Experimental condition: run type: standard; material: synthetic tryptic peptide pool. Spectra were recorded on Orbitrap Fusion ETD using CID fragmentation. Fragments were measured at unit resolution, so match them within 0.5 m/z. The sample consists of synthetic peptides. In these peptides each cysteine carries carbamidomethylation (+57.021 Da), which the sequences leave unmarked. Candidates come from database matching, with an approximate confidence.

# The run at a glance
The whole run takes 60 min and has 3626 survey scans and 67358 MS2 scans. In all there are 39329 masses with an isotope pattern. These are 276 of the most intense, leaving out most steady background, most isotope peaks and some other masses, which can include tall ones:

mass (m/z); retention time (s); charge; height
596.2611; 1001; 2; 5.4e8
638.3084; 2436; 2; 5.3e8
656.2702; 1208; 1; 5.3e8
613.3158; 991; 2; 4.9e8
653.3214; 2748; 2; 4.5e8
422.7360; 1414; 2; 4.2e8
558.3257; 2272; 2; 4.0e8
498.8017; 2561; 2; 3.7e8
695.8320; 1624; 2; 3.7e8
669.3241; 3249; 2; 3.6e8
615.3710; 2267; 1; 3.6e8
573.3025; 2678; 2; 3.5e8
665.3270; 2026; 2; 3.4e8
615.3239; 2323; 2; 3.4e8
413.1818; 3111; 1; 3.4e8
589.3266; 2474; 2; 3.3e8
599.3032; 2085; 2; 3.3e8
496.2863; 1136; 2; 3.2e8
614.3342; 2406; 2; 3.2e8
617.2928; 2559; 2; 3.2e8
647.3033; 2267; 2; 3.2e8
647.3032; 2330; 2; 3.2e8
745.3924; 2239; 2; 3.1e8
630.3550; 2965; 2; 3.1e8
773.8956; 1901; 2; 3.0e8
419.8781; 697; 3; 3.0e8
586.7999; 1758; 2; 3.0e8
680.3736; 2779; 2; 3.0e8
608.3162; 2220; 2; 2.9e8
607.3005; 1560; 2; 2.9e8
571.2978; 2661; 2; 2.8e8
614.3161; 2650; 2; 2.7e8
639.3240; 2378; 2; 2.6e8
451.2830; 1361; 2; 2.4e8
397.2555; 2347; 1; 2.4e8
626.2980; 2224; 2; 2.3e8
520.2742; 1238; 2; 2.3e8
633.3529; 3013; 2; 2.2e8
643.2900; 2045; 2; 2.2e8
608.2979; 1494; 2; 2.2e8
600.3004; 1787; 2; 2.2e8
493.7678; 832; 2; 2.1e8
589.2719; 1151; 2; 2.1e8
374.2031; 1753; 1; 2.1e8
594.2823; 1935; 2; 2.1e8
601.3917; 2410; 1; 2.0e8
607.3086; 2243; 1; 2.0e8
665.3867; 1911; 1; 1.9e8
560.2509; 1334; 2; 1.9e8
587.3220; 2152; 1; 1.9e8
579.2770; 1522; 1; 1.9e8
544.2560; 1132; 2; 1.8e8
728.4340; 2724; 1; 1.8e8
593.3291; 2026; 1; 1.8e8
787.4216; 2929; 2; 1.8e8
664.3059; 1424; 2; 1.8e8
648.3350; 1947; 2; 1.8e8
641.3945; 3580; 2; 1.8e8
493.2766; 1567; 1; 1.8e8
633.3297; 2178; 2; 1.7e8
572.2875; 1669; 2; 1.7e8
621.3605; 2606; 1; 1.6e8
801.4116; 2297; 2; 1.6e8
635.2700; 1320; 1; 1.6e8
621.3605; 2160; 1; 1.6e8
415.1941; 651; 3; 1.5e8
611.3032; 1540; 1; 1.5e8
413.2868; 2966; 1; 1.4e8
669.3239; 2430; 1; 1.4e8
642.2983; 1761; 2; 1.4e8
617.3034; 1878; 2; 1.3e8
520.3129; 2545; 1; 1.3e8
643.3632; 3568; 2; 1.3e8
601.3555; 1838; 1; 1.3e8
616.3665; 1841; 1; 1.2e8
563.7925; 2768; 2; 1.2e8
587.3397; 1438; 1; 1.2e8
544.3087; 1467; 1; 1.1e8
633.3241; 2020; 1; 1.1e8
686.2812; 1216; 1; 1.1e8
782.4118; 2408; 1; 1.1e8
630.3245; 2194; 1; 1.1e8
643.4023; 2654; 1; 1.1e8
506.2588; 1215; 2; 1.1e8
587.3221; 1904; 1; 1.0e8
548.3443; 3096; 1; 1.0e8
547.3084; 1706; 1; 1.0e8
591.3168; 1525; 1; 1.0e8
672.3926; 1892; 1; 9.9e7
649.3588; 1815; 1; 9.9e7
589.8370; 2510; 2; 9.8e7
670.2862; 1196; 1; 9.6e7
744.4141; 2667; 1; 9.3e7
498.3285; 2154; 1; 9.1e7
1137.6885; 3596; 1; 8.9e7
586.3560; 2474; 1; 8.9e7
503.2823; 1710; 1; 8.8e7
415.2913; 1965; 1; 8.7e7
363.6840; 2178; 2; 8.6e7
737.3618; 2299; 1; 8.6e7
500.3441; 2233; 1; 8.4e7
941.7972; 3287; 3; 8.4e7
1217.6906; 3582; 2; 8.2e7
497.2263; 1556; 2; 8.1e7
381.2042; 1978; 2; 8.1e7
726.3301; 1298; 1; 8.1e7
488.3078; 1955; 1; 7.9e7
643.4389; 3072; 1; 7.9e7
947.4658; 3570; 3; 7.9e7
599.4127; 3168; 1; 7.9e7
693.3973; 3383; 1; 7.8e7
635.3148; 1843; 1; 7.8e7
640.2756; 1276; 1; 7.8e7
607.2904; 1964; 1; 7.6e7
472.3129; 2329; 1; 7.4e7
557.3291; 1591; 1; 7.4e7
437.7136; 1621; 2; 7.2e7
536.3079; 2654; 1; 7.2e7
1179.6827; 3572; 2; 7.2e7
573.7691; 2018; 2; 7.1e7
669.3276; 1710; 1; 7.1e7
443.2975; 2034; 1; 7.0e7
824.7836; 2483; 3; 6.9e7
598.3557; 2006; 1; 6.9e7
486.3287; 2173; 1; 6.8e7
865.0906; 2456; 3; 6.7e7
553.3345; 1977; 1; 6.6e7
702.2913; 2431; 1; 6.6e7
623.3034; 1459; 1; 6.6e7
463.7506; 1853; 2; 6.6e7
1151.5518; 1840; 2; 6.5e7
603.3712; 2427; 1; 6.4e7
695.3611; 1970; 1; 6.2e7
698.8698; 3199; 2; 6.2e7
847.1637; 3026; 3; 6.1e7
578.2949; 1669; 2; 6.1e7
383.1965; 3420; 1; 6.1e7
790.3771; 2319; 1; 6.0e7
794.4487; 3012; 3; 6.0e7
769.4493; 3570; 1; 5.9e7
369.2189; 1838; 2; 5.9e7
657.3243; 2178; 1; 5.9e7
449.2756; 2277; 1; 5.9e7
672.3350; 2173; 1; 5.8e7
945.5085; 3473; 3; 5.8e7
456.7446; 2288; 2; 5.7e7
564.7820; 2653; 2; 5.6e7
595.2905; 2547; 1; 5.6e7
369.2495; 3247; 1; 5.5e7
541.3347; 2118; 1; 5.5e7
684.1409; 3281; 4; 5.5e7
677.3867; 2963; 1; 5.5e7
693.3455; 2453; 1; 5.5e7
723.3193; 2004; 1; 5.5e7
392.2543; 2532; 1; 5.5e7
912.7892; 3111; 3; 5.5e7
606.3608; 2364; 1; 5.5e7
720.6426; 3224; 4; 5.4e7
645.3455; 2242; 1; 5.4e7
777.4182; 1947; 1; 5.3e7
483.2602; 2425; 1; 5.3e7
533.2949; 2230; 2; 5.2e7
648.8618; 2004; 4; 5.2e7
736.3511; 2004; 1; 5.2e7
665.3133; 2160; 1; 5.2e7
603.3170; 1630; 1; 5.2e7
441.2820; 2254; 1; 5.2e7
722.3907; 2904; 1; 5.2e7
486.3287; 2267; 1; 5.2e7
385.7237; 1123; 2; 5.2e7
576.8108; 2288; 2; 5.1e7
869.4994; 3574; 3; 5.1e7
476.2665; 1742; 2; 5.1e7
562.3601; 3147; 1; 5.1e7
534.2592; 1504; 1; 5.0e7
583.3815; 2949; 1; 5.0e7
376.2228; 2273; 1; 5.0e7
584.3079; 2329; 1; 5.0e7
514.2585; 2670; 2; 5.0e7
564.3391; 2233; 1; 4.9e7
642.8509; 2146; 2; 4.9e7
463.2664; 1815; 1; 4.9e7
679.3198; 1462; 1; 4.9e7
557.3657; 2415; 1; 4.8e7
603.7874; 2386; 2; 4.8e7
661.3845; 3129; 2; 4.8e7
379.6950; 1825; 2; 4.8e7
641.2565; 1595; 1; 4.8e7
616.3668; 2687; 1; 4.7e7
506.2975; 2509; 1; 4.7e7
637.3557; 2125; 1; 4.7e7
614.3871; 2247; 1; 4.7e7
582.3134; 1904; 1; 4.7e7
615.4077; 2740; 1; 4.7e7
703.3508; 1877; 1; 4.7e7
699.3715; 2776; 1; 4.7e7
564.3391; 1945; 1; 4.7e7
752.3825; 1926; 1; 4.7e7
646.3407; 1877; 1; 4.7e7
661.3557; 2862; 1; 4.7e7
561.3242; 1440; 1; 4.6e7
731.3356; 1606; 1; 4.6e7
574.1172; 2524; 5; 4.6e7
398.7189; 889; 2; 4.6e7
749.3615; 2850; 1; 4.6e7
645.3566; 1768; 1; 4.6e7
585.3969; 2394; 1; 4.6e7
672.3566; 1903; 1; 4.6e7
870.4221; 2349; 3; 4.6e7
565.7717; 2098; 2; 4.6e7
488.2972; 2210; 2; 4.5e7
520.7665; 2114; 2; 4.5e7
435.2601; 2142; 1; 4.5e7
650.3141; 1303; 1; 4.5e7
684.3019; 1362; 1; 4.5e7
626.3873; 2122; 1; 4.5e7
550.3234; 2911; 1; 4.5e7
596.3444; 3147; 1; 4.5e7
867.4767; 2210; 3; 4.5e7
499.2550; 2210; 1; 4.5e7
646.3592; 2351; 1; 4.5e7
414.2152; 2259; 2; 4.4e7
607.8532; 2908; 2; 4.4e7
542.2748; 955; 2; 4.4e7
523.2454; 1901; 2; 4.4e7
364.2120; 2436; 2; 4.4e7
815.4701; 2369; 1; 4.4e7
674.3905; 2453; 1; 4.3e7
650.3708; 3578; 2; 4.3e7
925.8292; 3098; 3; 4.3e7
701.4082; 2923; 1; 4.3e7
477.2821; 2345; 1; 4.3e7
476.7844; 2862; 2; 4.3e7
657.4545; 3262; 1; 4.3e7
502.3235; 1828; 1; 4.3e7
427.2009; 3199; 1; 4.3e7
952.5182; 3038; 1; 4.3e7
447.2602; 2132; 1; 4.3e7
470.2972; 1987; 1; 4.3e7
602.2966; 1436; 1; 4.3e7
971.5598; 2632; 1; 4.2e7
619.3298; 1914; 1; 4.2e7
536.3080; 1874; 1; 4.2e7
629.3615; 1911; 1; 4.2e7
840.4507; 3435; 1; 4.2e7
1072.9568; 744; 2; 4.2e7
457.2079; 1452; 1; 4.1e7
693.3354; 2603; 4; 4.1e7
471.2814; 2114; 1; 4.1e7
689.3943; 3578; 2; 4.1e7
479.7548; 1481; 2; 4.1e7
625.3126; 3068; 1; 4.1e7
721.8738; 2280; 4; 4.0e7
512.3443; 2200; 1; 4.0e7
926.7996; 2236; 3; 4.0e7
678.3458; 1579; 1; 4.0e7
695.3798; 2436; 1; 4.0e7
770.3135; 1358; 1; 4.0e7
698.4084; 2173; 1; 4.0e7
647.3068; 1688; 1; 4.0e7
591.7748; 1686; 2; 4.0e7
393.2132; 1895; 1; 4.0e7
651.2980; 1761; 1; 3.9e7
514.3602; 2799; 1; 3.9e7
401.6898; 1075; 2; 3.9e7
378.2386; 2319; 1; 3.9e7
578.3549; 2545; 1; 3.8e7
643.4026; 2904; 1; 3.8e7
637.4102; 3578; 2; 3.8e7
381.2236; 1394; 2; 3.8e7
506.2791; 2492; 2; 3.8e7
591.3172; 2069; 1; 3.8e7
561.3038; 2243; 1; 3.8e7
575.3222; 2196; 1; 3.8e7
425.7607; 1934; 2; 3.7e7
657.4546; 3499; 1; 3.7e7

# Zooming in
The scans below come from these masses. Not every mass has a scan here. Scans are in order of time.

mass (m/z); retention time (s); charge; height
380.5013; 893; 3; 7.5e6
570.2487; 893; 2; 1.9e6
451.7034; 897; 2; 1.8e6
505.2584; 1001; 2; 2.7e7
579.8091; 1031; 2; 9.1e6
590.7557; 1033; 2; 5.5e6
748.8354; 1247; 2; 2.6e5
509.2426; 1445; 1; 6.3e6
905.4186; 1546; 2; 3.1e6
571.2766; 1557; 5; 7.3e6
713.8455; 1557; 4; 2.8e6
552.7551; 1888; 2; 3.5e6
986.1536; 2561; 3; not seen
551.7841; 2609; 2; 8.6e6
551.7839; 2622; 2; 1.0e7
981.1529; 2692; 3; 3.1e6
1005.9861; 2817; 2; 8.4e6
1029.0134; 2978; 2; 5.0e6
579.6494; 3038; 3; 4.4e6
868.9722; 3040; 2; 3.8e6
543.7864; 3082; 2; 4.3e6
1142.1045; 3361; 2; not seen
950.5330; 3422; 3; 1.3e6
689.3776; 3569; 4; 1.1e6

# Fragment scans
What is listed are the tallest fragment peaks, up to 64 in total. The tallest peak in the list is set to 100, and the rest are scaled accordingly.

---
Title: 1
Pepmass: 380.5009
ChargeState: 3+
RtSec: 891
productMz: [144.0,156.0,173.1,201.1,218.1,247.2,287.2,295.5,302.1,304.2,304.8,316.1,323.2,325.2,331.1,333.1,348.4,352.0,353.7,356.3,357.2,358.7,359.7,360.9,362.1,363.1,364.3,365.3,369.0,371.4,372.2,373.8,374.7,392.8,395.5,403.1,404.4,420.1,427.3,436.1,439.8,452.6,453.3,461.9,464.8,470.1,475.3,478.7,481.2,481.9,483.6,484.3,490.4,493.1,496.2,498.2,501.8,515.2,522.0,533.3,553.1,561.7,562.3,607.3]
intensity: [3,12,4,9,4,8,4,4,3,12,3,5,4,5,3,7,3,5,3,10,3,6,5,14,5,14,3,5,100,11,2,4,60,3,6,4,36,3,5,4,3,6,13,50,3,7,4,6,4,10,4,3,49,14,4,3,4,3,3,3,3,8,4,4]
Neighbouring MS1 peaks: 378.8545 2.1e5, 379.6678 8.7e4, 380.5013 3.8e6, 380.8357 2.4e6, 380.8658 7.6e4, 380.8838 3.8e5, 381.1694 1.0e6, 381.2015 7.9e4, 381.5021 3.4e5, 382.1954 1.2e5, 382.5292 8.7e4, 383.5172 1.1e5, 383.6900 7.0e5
Peptide: CGDSLNHSLH
P(correct): 99%
Ions assigned:
  156.0 y1
  356.3 y3
  247.2 y4^2+
  607.3 y5
  304.2 y5^2+
  360.9 y6^2+
  404.4 y7^2+
  461.9 y8^2+
  490.4 y9^2+
  218.1 b2
  333.1 b3
  420.1 b4
  533.3 b5
  493.1 y4 or b9^2+
  374.7 prec-H2O^3+
  357.2 y3 M+1

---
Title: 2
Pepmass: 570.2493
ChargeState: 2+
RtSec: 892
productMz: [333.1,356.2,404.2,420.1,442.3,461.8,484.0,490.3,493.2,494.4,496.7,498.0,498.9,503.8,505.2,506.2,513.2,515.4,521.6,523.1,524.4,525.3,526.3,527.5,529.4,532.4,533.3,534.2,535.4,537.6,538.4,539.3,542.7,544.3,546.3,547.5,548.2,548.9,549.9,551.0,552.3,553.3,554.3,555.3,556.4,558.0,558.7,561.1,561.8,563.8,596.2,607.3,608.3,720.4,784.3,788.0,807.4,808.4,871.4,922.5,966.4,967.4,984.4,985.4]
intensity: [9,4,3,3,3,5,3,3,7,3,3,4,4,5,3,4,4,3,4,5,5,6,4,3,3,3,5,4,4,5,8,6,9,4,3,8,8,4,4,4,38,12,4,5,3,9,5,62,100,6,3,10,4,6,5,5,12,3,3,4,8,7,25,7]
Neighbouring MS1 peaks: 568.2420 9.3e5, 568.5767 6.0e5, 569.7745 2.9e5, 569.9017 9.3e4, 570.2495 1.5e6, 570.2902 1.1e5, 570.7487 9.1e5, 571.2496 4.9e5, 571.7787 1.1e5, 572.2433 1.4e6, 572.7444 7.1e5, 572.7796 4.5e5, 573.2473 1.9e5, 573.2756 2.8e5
The same neutral mass as scan 1, in a different charge state and at about the same time. Recurring here: that scan's b3, b4, b5, y3 and y5.
Peptide: CGDSLNHSLH
P(correct): 99%
Ions assigned:
  356.2 y3
  493.2 y4
  607.3 y5
  720.4 y6
  807.4 y7
  922.5 y8
  333.1 b3
  420.1 b4
  533.3 b5
  784.3 b7
  871.4 b8
  984.4 b9
  966.4 b9-H2O
  505.2 a5
  561.1 prec-H2O^2+
  494.4 y4 M+1
  608.3 y5 M+1
  808.4 y7 M+1
  985.4 b9 M+1

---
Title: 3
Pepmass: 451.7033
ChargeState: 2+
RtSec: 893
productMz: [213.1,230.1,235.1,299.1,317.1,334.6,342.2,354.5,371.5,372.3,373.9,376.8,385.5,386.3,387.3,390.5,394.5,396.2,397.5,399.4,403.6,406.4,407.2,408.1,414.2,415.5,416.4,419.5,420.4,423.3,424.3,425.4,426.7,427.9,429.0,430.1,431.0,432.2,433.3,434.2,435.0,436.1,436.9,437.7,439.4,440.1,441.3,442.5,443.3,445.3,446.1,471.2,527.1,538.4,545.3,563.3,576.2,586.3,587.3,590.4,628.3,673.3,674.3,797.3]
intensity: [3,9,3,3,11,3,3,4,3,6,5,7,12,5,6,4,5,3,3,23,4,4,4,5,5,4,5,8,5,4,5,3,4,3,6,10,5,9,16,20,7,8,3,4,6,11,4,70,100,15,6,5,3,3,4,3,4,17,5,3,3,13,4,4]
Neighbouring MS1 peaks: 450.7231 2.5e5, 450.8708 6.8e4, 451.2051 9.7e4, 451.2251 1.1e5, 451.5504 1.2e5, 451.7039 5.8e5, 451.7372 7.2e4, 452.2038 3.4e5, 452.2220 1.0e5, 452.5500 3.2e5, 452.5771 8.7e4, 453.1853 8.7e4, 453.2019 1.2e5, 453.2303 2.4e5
Peptide: FSHVDSPN
P(correct): 99%
Ions assigned:
  230.1 y2
  317.1 y3
  432.2 y4
  235.1 b2
  372.3 b3
  471.2 b4
  586.3 b5
  673.3 b6
  213.1 y2-NH3
  299.1 y3-H2O
  414.2 y4-H2O
  442.5 prec-H2O^2+
  587.3 b5 M+1
  674.3 b6 M+1

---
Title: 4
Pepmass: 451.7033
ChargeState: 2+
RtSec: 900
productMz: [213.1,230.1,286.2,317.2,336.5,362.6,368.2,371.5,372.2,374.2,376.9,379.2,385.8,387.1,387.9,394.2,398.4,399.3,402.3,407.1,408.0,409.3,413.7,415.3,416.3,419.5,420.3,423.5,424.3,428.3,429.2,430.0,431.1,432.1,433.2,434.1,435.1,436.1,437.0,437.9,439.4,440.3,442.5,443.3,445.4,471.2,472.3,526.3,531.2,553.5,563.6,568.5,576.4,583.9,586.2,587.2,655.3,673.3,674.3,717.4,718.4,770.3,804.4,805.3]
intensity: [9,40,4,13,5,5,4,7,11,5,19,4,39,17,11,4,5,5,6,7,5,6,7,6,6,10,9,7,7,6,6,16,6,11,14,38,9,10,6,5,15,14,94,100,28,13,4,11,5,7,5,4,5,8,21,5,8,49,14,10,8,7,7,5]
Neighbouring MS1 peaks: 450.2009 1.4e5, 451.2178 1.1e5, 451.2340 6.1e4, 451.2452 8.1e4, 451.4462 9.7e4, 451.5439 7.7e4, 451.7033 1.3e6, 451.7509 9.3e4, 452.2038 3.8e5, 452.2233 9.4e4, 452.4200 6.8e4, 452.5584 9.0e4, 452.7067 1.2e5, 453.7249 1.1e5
Same precursor as scan 3 and at about the same time. Recurring here: scan 3's b3, b4, b5, b6, y2, y3 and y4.
Peptide: FSHVDSPN
P(correct): 99%
Ions assigned:
  230.1 y2
  317.2 y3
  432.1 y4
  531.2 y5
  372.2 b3
  471.2 b4
  586.2 b5
  673.3 b6
  770.3 b7
  385.8 b7^2+
  213.1 y2-NH3
  655.3 b6-H2O
  442.5 prec-H2O^2+
  472.3 b4 M+1
  587.2 b5 M+1
  674.3 b6 M+1

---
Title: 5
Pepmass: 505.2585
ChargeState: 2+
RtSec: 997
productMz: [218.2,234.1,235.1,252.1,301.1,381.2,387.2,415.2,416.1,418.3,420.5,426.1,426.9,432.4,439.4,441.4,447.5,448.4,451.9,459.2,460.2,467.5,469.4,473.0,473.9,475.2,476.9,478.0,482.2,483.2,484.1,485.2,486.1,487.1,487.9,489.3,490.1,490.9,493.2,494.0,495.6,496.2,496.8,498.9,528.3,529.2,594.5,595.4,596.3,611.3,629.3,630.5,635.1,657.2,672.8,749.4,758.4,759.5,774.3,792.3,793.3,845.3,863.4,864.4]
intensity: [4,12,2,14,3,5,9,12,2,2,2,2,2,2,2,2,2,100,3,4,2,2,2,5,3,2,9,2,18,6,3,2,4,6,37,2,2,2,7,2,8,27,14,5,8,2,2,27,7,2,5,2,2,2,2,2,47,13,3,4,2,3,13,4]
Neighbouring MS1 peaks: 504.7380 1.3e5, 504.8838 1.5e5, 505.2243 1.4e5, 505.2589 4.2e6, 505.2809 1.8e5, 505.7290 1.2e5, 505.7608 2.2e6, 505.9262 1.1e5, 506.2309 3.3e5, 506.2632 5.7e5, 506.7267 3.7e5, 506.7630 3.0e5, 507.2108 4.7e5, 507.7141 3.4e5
Peptide: GGHYITYAK
P(correct): 99%
Ions assigned:
  218.2 y2
  381.2 y3
  482.2 y4
  595.4 y5
  758.4 y6
  448.4 y7^2+
  476.9 y8^2+
  252.1 b3
  415.2 b4
  528.3 b5
  629.3 b6
  792.3 b7
  863.4 b8
  234.1 b3-H2O
  611.3 b6-H2O
  774.3 b7-H2O
  845.3 b8-H2O
  387.2 a4
  496.2 prec-H2O^2+
  416.1 b4 M+1
  483.2 y4 M+1
  529.2 b5 M+1
  596.3 y5 M+1
  630.5 b6 M+1
  759.5 y6 M+1
  793.3 b7 M+1
  864.4 b8 M+1

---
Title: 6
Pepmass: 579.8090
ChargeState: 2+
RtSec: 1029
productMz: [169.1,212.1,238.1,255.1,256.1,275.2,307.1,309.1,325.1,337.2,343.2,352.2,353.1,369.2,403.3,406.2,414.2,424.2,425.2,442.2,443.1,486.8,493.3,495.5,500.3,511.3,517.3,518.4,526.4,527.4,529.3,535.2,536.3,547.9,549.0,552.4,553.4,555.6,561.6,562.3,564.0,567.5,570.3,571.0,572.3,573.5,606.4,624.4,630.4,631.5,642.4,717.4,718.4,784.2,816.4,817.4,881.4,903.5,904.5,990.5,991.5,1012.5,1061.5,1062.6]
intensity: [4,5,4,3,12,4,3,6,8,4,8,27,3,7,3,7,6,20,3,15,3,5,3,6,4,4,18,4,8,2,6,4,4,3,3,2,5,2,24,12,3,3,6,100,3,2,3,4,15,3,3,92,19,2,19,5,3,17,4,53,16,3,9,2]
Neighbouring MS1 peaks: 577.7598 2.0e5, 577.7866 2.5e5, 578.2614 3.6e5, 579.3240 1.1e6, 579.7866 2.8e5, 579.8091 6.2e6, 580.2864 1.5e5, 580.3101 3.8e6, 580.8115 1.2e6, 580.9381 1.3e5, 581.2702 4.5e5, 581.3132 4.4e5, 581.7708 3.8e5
Peptide: PASSVSLNQGAK
P(correct): 99%
Ions assigned:
  275.2 y3
  403.3 y4
  517.3 y5
  630.4 y6
  717.4 y7
  816.4 y8
  903.5 y9
  990.5 y10
  1061.5 y11
  169.1 b2
  256.1 b3
  343.2 b4
  442.2 b5
  529.3 b6
  642.4 b7
  1012.5 b11
  500.3 y5-NH3
  238.1 b3-H2O
  325.1 b4-H2O
  424.2 b5-H2O
  624.4 b7-H2O
  414.2 a5
  571.0 prec-H2O^2+
  425.2 b5-H2O M+1
  443.1 b5 M+1
  518.4 y5 M+1
  631.5 y6 M+1
  718.4 y7 M+1
  817.4 y8 M+1
  904.5 y9 M+1
  991.5 y10 M+1
  1062.6 y11 M+1

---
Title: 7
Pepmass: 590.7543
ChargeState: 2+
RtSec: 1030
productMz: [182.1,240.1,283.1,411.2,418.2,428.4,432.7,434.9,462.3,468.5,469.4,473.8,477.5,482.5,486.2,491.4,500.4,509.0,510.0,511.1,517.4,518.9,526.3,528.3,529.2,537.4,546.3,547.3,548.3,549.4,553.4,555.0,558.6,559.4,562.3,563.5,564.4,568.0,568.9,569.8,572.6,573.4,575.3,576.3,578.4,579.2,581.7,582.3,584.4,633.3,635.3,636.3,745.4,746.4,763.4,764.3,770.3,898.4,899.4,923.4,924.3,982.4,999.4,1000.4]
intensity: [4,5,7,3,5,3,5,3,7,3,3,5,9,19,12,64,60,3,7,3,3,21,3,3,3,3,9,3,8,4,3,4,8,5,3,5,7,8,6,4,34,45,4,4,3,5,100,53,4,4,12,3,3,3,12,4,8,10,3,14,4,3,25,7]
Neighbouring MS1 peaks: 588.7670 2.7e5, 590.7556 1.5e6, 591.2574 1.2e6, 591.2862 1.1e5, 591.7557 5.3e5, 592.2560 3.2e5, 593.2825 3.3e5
Peptide: GSLCQSHQTY
P(correct): 99%
Ions assigned:
  182.1 y1
  283.1 y2
  411.2 y3
  548.3 y4
  635.3 y5
  763.4 y6
  923.4 y7
  518.9 y8^2+
  418.2 b4
  546.3 b5
  633.3 b6
  770.3 b7
  898.4 b8
  999.4 b9
  500.4 b9^2+
  745.4 y6-H2O
  240.1 b3-H2O
  528.3 b5-H2O
  529.2 b5-NH3
  982.4 b9-NH3
  581.7 prec-H2O^2+
  547.3 b5 M+1
  549.4 y4 M+1
  636.3 y5 M+1
  764.3 y6 M+1
  899.4 b8 M+1
  924.3 y7 M+1
  1000.4 b9 M+1

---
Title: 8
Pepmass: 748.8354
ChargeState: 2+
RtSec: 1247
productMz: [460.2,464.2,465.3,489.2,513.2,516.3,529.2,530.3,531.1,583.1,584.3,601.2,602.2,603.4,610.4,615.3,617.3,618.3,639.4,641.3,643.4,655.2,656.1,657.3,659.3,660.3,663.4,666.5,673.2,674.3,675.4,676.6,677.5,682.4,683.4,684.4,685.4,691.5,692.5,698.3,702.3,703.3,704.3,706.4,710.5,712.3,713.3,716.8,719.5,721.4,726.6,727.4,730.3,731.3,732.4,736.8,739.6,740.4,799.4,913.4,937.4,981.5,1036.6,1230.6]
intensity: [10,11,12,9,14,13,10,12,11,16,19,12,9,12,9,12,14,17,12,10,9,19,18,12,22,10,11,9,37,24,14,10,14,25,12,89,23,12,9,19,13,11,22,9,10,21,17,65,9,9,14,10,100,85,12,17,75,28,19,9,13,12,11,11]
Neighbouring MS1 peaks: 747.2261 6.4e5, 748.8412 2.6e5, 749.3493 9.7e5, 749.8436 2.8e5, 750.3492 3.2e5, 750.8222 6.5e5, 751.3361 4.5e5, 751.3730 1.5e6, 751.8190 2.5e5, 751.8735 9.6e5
Peptide: HEM[Oxidation]VANPSVLCSH
P(correct): 50%
Other possibilities: HEM[Oxidation]VANPSVICSH (50%)
Ions assigned, taking the likeliest candidate:
  516.3 y4
  615.3 y5
  702.3 y6
  799.4 y7
  913.4 y8
  1230.6 y11
  513.2 b4
  584.3 b5
  698.3 b6
  981.5 b9
  739.6 prec-H2O^2+

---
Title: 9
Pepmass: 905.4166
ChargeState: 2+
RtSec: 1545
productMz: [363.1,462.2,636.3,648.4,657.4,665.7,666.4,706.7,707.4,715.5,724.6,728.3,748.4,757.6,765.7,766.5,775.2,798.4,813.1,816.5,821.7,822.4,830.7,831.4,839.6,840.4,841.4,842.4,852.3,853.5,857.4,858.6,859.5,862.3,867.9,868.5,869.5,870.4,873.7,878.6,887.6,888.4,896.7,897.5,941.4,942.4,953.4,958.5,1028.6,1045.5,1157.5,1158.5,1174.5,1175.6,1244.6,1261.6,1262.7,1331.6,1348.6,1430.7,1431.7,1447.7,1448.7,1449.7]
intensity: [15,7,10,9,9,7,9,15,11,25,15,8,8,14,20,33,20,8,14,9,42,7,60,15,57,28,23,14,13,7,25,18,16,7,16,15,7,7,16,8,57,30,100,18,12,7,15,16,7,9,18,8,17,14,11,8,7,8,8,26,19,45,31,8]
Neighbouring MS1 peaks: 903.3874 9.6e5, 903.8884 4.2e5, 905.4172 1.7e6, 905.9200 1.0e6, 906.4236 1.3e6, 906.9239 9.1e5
Peptide: QGICRLETSESSVTEGG
P(correct): 99%
Ions assigned:
  363.1 y4
  462.2 y5
  636.3 y7
  852.3 y9
  953.4 y10
  813.1 y15^2+
  728.3 b6
  857.4 b7
  958.5 b8
  1045.5 b9
  1174.5 b10
  1261.6 b11
  1348.6 b12
  1447.7 b13
  839.6 b15^2+
  867.9 b16^2+
  941.4 b8-NH3
  1028.6 b9-NH3
  1157.5 b10-NH3
  1244.6 b11-NH3
  1331.6 b12-NH3
  1430.7 b13-NH3
  896.7 prec-H2O^2+
  853.5 y9 M+1
  942.4 b8-NH3 M+1
  1158.5 b10-NH3 M+1
  1175.6 b10 M+1
  1262.7 b11 M+1
  1431.7 b13-NH3 M+1
  1448.7 b13 M+1

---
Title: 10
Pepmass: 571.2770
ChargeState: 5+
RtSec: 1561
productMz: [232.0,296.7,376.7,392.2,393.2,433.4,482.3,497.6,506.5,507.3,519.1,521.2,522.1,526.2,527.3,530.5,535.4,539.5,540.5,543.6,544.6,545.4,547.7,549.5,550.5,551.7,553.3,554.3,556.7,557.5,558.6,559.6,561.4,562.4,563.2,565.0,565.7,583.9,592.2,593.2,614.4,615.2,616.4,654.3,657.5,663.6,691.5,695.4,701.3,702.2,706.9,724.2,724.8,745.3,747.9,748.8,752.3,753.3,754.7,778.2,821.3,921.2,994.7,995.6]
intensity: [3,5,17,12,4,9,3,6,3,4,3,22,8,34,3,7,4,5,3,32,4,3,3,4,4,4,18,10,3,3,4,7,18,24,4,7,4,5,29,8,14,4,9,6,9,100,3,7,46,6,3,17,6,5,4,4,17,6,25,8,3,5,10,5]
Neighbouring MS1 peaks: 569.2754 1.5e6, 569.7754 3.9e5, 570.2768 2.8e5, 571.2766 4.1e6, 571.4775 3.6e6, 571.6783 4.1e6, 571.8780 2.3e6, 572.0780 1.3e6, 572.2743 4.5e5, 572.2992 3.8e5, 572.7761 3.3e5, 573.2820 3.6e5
Peptide: QSSHLSKHLLTHSSEPAFLCAECGR
P(correct): 90%
Ions assigned:
  392.2 y3
  521.2 y4
  592.2 y5
  296.7 y5^2+
  752.3 y6
  376.7 y6^2+
  433.4 y7^2+
  553.3 b5
  614.4 b17^3+
  994.7 b18^2+
  663.6 b18^3+
  701.3 b19^3+
  754.7 b20^3+
  393.2 y3 M+1
  522.1 y4 M+1
  593.2 y5 M+1
  753.3 y6 M+1

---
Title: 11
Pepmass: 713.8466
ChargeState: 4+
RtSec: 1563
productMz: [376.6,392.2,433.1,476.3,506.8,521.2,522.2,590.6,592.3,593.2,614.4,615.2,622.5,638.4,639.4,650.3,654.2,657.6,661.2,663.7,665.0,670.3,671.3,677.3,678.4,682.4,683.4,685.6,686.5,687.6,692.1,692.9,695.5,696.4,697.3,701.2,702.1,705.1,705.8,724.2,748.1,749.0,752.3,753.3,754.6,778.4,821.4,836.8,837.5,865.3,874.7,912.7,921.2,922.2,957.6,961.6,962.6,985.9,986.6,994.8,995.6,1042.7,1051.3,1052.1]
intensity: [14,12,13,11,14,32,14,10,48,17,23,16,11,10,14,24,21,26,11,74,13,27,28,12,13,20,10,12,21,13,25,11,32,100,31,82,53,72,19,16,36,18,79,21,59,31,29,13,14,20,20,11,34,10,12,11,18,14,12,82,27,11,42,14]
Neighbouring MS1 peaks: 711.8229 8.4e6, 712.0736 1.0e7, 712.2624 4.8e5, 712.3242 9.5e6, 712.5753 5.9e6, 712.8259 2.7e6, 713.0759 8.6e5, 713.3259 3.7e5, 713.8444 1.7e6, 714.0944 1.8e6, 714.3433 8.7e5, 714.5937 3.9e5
Same neutral mass as scan 10, in a different charge state and at about the same time. Recurring here: scan 10's b18^2+, b18^3+, b19^3+, b20^3+, y3, y4, y5 and y6.
Peptide: QSSHLSKHLLTHSSEPAFLCAECGR
P(correct): 90%
Ions assigned:
  392.2 y3
  521.2 y4
  592.3 y5
  752.3 y6
  865.3 y7
  685.6 b12^2+
  836.8 b15^2+
  921.2 b17^2+
  994.8 b18^2+
  663.7 b18^3+
  1051.3 b19^2+
  701.2 b19^3+
  754.6 b20^3+
  778.4 b21^3+
  522.2 y4 M+1
  593.2 y5 M+1
  753.3 y6 M+1

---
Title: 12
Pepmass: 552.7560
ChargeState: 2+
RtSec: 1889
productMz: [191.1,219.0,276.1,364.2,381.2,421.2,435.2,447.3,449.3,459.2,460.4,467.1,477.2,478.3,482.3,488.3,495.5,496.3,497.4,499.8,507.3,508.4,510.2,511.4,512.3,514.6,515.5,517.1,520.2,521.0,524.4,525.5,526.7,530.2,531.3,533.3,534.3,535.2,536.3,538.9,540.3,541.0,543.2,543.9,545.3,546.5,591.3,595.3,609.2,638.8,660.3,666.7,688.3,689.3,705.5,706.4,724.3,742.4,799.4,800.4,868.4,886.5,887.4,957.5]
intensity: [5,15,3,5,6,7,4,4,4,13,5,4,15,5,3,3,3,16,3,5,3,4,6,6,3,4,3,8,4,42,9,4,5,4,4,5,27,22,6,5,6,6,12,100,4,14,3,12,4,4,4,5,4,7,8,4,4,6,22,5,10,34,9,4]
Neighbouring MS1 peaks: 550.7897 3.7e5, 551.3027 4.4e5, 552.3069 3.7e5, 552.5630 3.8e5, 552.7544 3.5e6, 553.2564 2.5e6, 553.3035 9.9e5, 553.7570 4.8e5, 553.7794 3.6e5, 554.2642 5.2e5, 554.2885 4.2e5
Peptide: M[Oxidation]ASGFVDFSK
P(correct): 99%
Ions assigned:
  381.2 y3
  496.3 y4
  595.3 y5
  742.4 y6
  799.4 y7
  886.5 y8
  957.5 y9
  219.0 b2
  510.2 b5
  724.3 b7
  364.2 y3-NH3
  868.4 y8-H2O
  591.3 b6-H2O
  191.1 a2
  543.9 prec-H2O^2+
  497.4 y4 M+1
  800.4 y7 M+1
  887.4 y8 M+1

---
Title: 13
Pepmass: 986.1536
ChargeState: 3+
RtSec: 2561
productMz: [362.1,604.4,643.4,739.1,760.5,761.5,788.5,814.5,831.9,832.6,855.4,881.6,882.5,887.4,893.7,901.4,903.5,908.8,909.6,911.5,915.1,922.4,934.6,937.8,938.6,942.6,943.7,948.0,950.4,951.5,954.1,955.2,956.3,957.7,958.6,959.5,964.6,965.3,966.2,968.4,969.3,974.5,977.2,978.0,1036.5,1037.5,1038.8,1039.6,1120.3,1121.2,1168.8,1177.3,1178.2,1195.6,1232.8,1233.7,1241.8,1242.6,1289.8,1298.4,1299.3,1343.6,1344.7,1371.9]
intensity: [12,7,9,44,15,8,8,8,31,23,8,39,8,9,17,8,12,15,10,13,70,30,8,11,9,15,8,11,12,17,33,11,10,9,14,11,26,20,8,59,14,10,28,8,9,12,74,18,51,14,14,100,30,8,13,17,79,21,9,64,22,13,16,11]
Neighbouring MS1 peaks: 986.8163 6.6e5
Peptide: DVM[Oxidation]LENYSNLVSVGYCAHKPEVIFR
P(correct): 99%
Ions assigned:
  760.5 y6
  739.1 y12^2+
  788.5 y13^2+
  831.9 y14^2+
  881.6 y15^2+
  1038.8 y18^2+
  1120.3 y19^2+
  1177.3 y20^2+
  1241.8 y21^2+
  1298.4 y22^2+
  1371.9 y23^2+
  915.1 y23^3+
  948.0 y24^3+
  362.1 b3
  604.4 b5
  968.4 b8
  1195.6 b10
  1232.8 y21-H2O^2+
  950.4 b8-H2O
  951.5 b8-NH3
  761.5 y6 M+1
  969.3 b8 M+1

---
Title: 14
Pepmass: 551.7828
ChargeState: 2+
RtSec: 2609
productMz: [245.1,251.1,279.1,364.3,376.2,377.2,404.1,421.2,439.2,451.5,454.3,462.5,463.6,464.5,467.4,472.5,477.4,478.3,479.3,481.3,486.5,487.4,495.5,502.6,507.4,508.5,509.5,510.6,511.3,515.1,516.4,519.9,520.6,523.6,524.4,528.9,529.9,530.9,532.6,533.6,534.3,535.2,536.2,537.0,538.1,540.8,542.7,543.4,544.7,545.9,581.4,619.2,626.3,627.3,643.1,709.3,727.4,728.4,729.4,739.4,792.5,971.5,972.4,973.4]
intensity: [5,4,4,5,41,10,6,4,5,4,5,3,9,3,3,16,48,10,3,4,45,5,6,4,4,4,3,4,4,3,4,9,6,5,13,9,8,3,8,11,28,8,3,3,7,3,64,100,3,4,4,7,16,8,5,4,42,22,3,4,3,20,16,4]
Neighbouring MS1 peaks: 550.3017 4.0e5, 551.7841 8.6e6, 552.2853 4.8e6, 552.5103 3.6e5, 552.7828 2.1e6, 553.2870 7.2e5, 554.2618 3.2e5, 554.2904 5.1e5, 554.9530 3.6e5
Peptide: LHIDM[Oxidation]TPFL
P(correct): 99%
Ions assigned:
  279.1 y2
  376.2 y3
  477.4 y4
  739.4 y6
  251.1 b2
  364.3 b3
  479.3 b4
  626.3 b5
  727.4 b6
  971.5 b8
  709.3 b6-H2O
  486.5 b8^2+ or y8-H2O^2+
  542.7 prec-H2O^2+
  377.2 y3 M+1
  478.3 y4 M+1
  627.3 b5 M+1
  728.4 b6 M+1
  972.4 b8 M+1

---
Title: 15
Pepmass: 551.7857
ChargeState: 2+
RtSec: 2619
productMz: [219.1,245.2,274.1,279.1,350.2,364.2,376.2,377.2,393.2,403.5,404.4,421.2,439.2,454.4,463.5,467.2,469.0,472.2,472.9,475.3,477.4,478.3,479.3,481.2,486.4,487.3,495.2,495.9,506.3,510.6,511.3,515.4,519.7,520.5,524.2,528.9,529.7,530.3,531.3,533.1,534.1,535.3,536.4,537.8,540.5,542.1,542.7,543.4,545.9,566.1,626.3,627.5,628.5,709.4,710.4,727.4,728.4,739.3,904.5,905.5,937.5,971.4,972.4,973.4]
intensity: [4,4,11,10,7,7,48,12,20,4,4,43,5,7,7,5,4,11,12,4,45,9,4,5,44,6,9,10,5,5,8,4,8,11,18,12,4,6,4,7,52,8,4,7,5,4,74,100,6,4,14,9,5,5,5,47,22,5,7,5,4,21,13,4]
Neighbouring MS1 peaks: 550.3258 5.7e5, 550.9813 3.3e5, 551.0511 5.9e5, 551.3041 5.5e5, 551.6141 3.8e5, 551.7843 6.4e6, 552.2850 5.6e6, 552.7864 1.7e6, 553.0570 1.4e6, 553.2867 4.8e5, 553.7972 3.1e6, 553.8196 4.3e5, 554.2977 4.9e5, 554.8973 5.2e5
Same precursor as scan 14 and at about the same time. Recurring here: scan 14's b5, b6, b8, y2, y3, y4 and y6.
Peptide: LHIDM[Oxidation]TPFL
P(correct): 99%
Ions assigned:
  279.1 y2
  376.2 y3
  477.4 y4
  739.3 y6
  495.2 y8^2+
  626.3 b5
  727.4 b6
  971.4 b8
  709.4 b6-H2O
  486.4 b8^2+ or y8-H2O^2+
  542.7 prec-H2O^2+
  377.2 y3 M+1
  478.3 y4 M+1
  728.4 b6 M+1
  972.4 b8 M+1

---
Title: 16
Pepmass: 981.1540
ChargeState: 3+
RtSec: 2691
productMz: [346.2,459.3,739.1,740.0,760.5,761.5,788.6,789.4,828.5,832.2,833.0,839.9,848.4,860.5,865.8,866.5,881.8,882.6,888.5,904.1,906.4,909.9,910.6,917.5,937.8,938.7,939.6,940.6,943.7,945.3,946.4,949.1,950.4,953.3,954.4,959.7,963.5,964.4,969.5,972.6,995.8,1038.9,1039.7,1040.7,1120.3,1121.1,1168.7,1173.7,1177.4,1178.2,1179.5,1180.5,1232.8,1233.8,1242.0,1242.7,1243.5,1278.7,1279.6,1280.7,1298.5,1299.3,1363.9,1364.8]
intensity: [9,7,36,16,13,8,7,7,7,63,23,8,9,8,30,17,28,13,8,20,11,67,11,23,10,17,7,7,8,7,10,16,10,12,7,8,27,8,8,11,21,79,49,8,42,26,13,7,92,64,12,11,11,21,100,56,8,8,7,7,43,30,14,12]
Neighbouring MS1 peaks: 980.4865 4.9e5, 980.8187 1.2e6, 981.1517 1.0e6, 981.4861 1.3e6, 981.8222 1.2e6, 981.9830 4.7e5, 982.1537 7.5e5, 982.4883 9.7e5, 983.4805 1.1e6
Peptide: DVMLENYSNLVSVGYCAHKPEVIFR at M+1
P(correct): 85%
Other possibilities: DVMLENYSN[Deamidated]LVSVGYCAHKPEVIFR (10%)
Ions assigned, taking the likeliest candidate:
  760.5 y6
  888.5 y7
  739.1 y12^2+
  788.6 y13^2+
  832.2 y14^2+
  881.8 y15^2+
  937.8 y16^2+
  1038.9 y18^2+
  1120.3 y19^2+
  1177.4 y20^2+
  1242.0 y21^2+
  828.5 y21^3+
  1298.5 y22^2+
  1363.9 y23^2+
  909.9 y23^3+
  346.2 b3
  459.3 b4
  1179.5 b10
  1278.7 b11
  1232.8 y21-H2O^2+
  848.4 b7-NH3
  1180.5 b10 M+1
  1279.6 b11 M+1

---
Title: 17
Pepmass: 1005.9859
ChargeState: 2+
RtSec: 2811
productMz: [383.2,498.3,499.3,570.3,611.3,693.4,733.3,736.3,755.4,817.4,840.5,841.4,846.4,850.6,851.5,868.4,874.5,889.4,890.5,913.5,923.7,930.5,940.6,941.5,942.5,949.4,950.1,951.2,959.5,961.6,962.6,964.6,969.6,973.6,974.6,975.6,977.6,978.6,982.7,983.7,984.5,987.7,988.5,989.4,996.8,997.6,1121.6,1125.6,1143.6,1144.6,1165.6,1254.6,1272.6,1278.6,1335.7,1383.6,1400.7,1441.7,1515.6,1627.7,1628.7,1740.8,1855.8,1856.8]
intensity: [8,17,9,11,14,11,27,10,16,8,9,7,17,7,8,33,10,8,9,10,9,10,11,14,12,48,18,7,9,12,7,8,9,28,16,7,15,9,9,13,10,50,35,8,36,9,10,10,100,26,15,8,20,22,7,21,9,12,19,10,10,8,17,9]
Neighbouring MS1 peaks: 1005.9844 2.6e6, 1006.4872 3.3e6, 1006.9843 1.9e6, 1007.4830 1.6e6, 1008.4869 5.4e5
Peptide: IPGDLDQEPSLLYADLDH
P(correct): 99%
Ions assigned:
  570.3 y5
  733.3 y6
  846.4 y7
  959.5 y8
  1143.6 y10
  1272.6 y11
  1400.7 y12
  1515.6 y13
  949.4 y17^2+
  383.2 b4
  611.3 b6
  868.4 b8
  1165.6 b11
  1278.6 b12
  1441.7 b13
  1627.7 b15
  1740.8 b16
  1855.8 b17
  941.5 y8-H2O
  1125.6 y10-H2O
  1254.6 y11-H2O
  1383.6 y12-NH3
  940.6 y17-H2O^2+
  851.5 b8-NH3
  840.5 a8
  996.8 prec-H2O^2+
  1144.6 y10 M+1
  1856.8 b17 M+1

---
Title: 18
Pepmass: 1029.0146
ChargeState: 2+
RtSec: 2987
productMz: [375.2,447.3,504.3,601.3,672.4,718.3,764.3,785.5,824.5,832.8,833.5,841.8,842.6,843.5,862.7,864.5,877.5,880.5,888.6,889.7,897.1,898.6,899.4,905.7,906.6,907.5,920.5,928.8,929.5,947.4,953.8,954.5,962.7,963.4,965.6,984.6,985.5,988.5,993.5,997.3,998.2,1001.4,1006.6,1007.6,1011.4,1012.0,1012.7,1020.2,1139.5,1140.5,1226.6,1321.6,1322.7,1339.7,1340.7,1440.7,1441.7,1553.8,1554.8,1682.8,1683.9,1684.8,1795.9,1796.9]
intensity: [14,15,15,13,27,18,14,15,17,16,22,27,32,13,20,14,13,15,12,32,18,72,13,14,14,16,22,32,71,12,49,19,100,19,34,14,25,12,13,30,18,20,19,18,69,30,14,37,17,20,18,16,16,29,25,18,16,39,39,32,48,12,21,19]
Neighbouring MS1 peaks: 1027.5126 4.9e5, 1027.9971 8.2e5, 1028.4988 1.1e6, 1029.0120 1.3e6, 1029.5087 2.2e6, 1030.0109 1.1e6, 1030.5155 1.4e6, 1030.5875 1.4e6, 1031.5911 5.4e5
Peptide: LSPNQSHLFDSLTLELQD
P(correct): 99%
Ions assigned:
  375.2 y3
  504.3 y4
  718.3 y6
  880.5 y15^2+
  928.8 y16^2+
  764.3 b7
  877.5 b8
  1139.5 b10
  1226.6 b11
  1339.7 b12
  1440.7 b13
  1553.8 b14
  1682.8 b15
  1795.9 b16
  898.6 b16^2+
  962.7 b17^2+
  1006.6 b9-H2O
  1321.6 b12-H2O
  1020.2 prec-H2O^2+
  1322.7 b12-H2O M+1
  1340.7 b12 M+1
  1441.7 b13 M+1
  1554.8 b14 M+1
  1796.9 b16 M+1

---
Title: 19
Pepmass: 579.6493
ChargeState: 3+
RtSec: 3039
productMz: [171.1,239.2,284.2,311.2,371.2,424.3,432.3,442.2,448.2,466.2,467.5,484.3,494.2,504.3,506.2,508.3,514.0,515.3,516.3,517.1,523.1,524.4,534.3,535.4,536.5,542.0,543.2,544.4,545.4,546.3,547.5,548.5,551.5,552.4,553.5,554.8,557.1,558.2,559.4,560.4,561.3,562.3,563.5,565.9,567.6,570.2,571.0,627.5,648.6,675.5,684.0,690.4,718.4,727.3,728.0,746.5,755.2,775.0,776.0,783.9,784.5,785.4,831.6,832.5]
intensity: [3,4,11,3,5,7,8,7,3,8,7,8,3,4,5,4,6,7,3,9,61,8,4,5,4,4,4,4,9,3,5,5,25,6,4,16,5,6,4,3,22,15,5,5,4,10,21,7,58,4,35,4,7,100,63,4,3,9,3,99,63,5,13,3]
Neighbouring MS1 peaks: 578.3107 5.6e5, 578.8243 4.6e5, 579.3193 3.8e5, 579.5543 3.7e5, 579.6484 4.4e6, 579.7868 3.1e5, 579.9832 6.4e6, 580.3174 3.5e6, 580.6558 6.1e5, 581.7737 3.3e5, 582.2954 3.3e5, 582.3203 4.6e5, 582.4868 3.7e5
Peptide: GLISAFTIAHELGHTLG
P(correct): 99%
Ions assigned:
  484.3 y5
  432.3 y8^2+
  524.4 y10^2+
  648.6 y12^2+
  684.0 y13^2+
  727.3 y14^2+
  783.9 y15^2+
  523.1 y15^3+
  284.2 b3
  371.2 b4
  442.2 b5
  690.4 b7
  571.0 b11^2+
  466.2 y5-H2O
  424.3 b5-H2O
  517.1 b15^3+ or y15-H2O^3+
  554.8 b16^3+ or y16-H2O^3+
  775.0 b15^2+ or y15-H2O^2+
  831.6 b16^2+ or y16-H2O^2+

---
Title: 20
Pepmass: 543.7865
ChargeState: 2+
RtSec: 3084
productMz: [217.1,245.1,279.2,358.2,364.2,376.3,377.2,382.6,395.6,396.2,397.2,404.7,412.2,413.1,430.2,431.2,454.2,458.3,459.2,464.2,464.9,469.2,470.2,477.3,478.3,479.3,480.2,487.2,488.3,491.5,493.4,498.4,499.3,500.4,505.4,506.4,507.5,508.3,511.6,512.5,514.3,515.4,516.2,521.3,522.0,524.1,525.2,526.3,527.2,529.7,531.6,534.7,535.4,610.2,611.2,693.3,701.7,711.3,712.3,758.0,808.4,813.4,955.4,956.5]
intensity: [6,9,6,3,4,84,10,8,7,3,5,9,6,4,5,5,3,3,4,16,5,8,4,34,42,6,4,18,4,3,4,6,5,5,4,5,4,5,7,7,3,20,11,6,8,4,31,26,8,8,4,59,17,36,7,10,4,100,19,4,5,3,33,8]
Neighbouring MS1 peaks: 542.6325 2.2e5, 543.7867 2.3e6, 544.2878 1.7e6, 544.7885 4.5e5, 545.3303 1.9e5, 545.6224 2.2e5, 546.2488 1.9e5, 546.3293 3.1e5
Against scan 14, this peptide measures about 15.99 Da lighter. Shared peaks include scan 14's b3, y2, y3 and y4. Moved by the same mass: that scan's b5 to 610.2, b6 to 711.3, b8 to 955.4.
Peptide: LHIDMTPFL
P(correct): 99%
Ions assigned:
  279.2 y2
  376.3 y3
  477.3 y4
  487.2 y8^2+
  364.2 b3
  610.2 b5
  711.3 b6
  808.4 b7
  404.7 b7^2+
  955.4 b8
  358.2 y3-H2O
  459.2 y4-H2O
  693.3 b6-H2O
  478.3 b8^2+ or y8-H2O^2+
  534.7 prec-H2O^2+
  377.2 y3 M+1
  611.2 b5 M+1
  712.3 b6 M+1
  956.5 b8 M+1

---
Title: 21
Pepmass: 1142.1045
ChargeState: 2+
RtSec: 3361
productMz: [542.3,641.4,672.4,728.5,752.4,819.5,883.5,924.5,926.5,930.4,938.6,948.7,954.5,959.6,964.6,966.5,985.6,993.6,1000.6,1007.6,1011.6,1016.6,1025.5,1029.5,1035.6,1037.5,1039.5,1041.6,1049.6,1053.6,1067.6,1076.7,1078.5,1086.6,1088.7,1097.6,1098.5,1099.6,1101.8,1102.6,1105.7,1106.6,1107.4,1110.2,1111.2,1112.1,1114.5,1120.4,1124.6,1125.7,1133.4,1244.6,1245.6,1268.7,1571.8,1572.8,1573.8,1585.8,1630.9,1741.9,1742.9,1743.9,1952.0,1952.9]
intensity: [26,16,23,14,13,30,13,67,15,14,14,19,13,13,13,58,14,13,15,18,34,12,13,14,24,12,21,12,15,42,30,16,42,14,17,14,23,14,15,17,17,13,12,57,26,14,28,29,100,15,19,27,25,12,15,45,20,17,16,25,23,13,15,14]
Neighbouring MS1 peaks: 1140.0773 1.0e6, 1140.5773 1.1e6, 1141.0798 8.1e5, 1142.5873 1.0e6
Peptide: M[Oxidation]INLLQSGAASGLELQVPLPSE
P(correct): 65%
Other possibilities: none of these (35%)
Ions assigned:
  542.3 y5
  641.4 y6
  1011.6 y9
  1124.6 y10
  1268.7 y12
  1102.6 b11
  1741.9 b17
  1952.0 b19
  752.4 y7-NH3
  993.6 y9-H2O
  926.5 b9-H2O
  1133.4 prec-H2O^2+
  1125.7 y10 M+1
  1742.9 b17 M+1
  1952.9 b19 M+1

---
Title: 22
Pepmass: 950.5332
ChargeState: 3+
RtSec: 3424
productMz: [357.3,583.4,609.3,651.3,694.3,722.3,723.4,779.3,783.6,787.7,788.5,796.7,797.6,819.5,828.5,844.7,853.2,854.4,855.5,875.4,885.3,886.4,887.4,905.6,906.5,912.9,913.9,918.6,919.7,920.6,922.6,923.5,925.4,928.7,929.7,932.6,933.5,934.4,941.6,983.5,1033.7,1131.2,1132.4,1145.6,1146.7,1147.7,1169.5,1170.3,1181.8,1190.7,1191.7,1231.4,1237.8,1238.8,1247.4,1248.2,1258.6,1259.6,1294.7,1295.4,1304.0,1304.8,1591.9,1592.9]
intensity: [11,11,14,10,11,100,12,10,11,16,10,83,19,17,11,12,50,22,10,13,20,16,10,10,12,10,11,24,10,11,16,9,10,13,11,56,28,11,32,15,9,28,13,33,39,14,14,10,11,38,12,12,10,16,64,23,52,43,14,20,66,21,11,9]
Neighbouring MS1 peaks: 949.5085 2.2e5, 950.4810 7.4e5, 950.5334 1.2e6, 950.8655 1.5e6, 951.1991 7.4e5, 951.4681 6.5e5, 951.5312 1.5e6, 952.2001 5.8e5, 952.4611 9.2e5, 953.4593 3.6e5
Peptide: LFQSIEKEGILPNSFYEASIILIPK
P(correct): 90%
Ions assigned:
  357.3 y3
  583.4 y5
  783.6 y7
  983.5 y9
  1146.7 y10
  1591.9 y14
  796.7 y14^2+
  853.2 y15^2+
  1131.2 y20^2+
  1231.4 y22^2+
  1295.4 y23^2+
  1145.6 b10
  1258.6 b11
  779.3 b14^2+
  1190.7 b21^2+
  1247.4 b22^2+
  1304.0 b23^2+
  828.5 b7-H2O
  1181.8 b21-H2O^2+
  1147.7 y10 M+1
  1259.6 b11 M+1
  1592.9 y14 M+1

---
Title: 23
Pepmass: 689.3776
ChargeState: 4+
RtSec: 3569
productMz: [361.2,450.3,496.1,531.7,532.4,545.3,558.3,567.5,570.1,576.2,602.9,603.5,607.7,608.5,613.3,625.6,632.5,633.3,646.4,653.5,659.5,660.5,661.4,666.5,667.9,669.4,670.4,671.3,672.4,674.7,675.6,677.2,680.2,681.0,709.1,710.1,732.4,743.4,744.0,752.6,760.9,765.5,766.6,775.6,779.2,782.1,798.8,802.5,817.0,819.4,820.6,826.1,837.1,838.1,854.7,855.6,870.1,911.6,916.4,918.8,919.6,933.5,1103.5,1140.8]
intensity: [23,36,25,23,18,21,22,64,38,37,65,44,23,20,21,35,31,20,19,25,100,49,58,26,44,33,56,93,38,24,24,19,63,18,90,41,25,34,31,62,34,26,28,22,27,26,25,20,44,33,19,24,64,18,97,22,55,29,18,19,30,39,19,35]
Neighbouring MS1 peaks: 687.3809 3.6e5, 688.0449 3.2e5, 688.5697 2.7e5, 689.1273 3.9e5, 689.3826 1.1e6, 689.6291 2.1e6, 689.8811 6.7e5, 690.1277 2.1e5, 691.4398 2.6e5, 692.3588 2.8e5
Peptide: TLHHLALIYAALVSFGLNSEELDVK at M+1
P(correct): 99%
Ions assigned:
  361.2 y3
  603.5 y5
  732.4 y6
  819.4 y7
  933.5 y8
  1103.5 y10
  669.4 y12^2+
  775.6 y14^2+
  450.3 b8^2+
  567.5 b10^2+
  602.9 b11^2+
  659.5 b12^2+
  709.1 b13^2+
  752.6 b14^2+
  826.1 b15^2+
  854.7 b16^2+
  570.1 b16^3+
  1140.8 b21^2+
  760.9 b21^3+
  798.8 b22^3+
  837.1 b23^3+
  870.1 b24^3+
  916.4 y8-NH3
  766.6 y14-H2O^2+
  820.6 y7 M+1

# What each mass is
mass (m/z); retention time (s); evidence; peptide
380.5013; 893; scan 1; CGDSLNHSLH
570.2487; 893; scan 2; CGDSLNHSLH
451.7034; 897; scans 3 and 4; FSHVDSPN
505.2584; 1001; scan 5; GGHYITYAK
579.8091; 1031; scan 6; PASSVSLNQGAK
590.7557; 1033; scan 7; GSLCQSHQTY
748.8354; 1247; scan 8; HEM[Oxidation]VANPSVLCSH (I or L uncertain)
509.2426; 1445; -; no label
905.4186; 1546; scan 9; QGICRLETSESSVTEGG
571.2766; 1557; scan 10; QSSHLSKHLLTHSSEPAFLCAECGR
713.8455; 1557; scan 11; QSSHLSKHLLTHSSEPAFLCAECGR
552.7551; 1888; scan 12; M[Oxidation]ASGFVDFSK
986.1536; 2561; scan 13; DVM[Oxidation]LENYSNLVSVGYCAHKPEVIFR
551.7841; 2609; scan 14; LHIDM[Oxidation]TPFL
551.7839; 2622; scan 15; LHIDM[Oxidation]TPFL
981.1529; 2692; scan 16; DVMLENYSNLVSVGYCAHKPEVIFR at M+1
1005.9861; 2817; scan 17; IPGDLDQEPSLLYADLDH
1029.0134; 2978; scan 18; LSPNQSHLFDSLTLELQD
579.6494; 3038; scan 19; GLISAFTIAHELGHTLG
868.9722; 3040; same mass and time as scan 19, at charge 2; GLISAFTIAHELGHTLG
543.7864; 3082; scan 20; LHIDMTPFL
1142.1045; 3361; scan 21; M[Oxidation]INLLQSGAASGLELQVPLPSE (uncertain)
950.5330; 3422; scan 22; LFQSIEKEGILPNSFYEASIILIPK
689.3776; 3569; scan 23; TLHHLALIYAALVSFGLNSEELDVK at M+1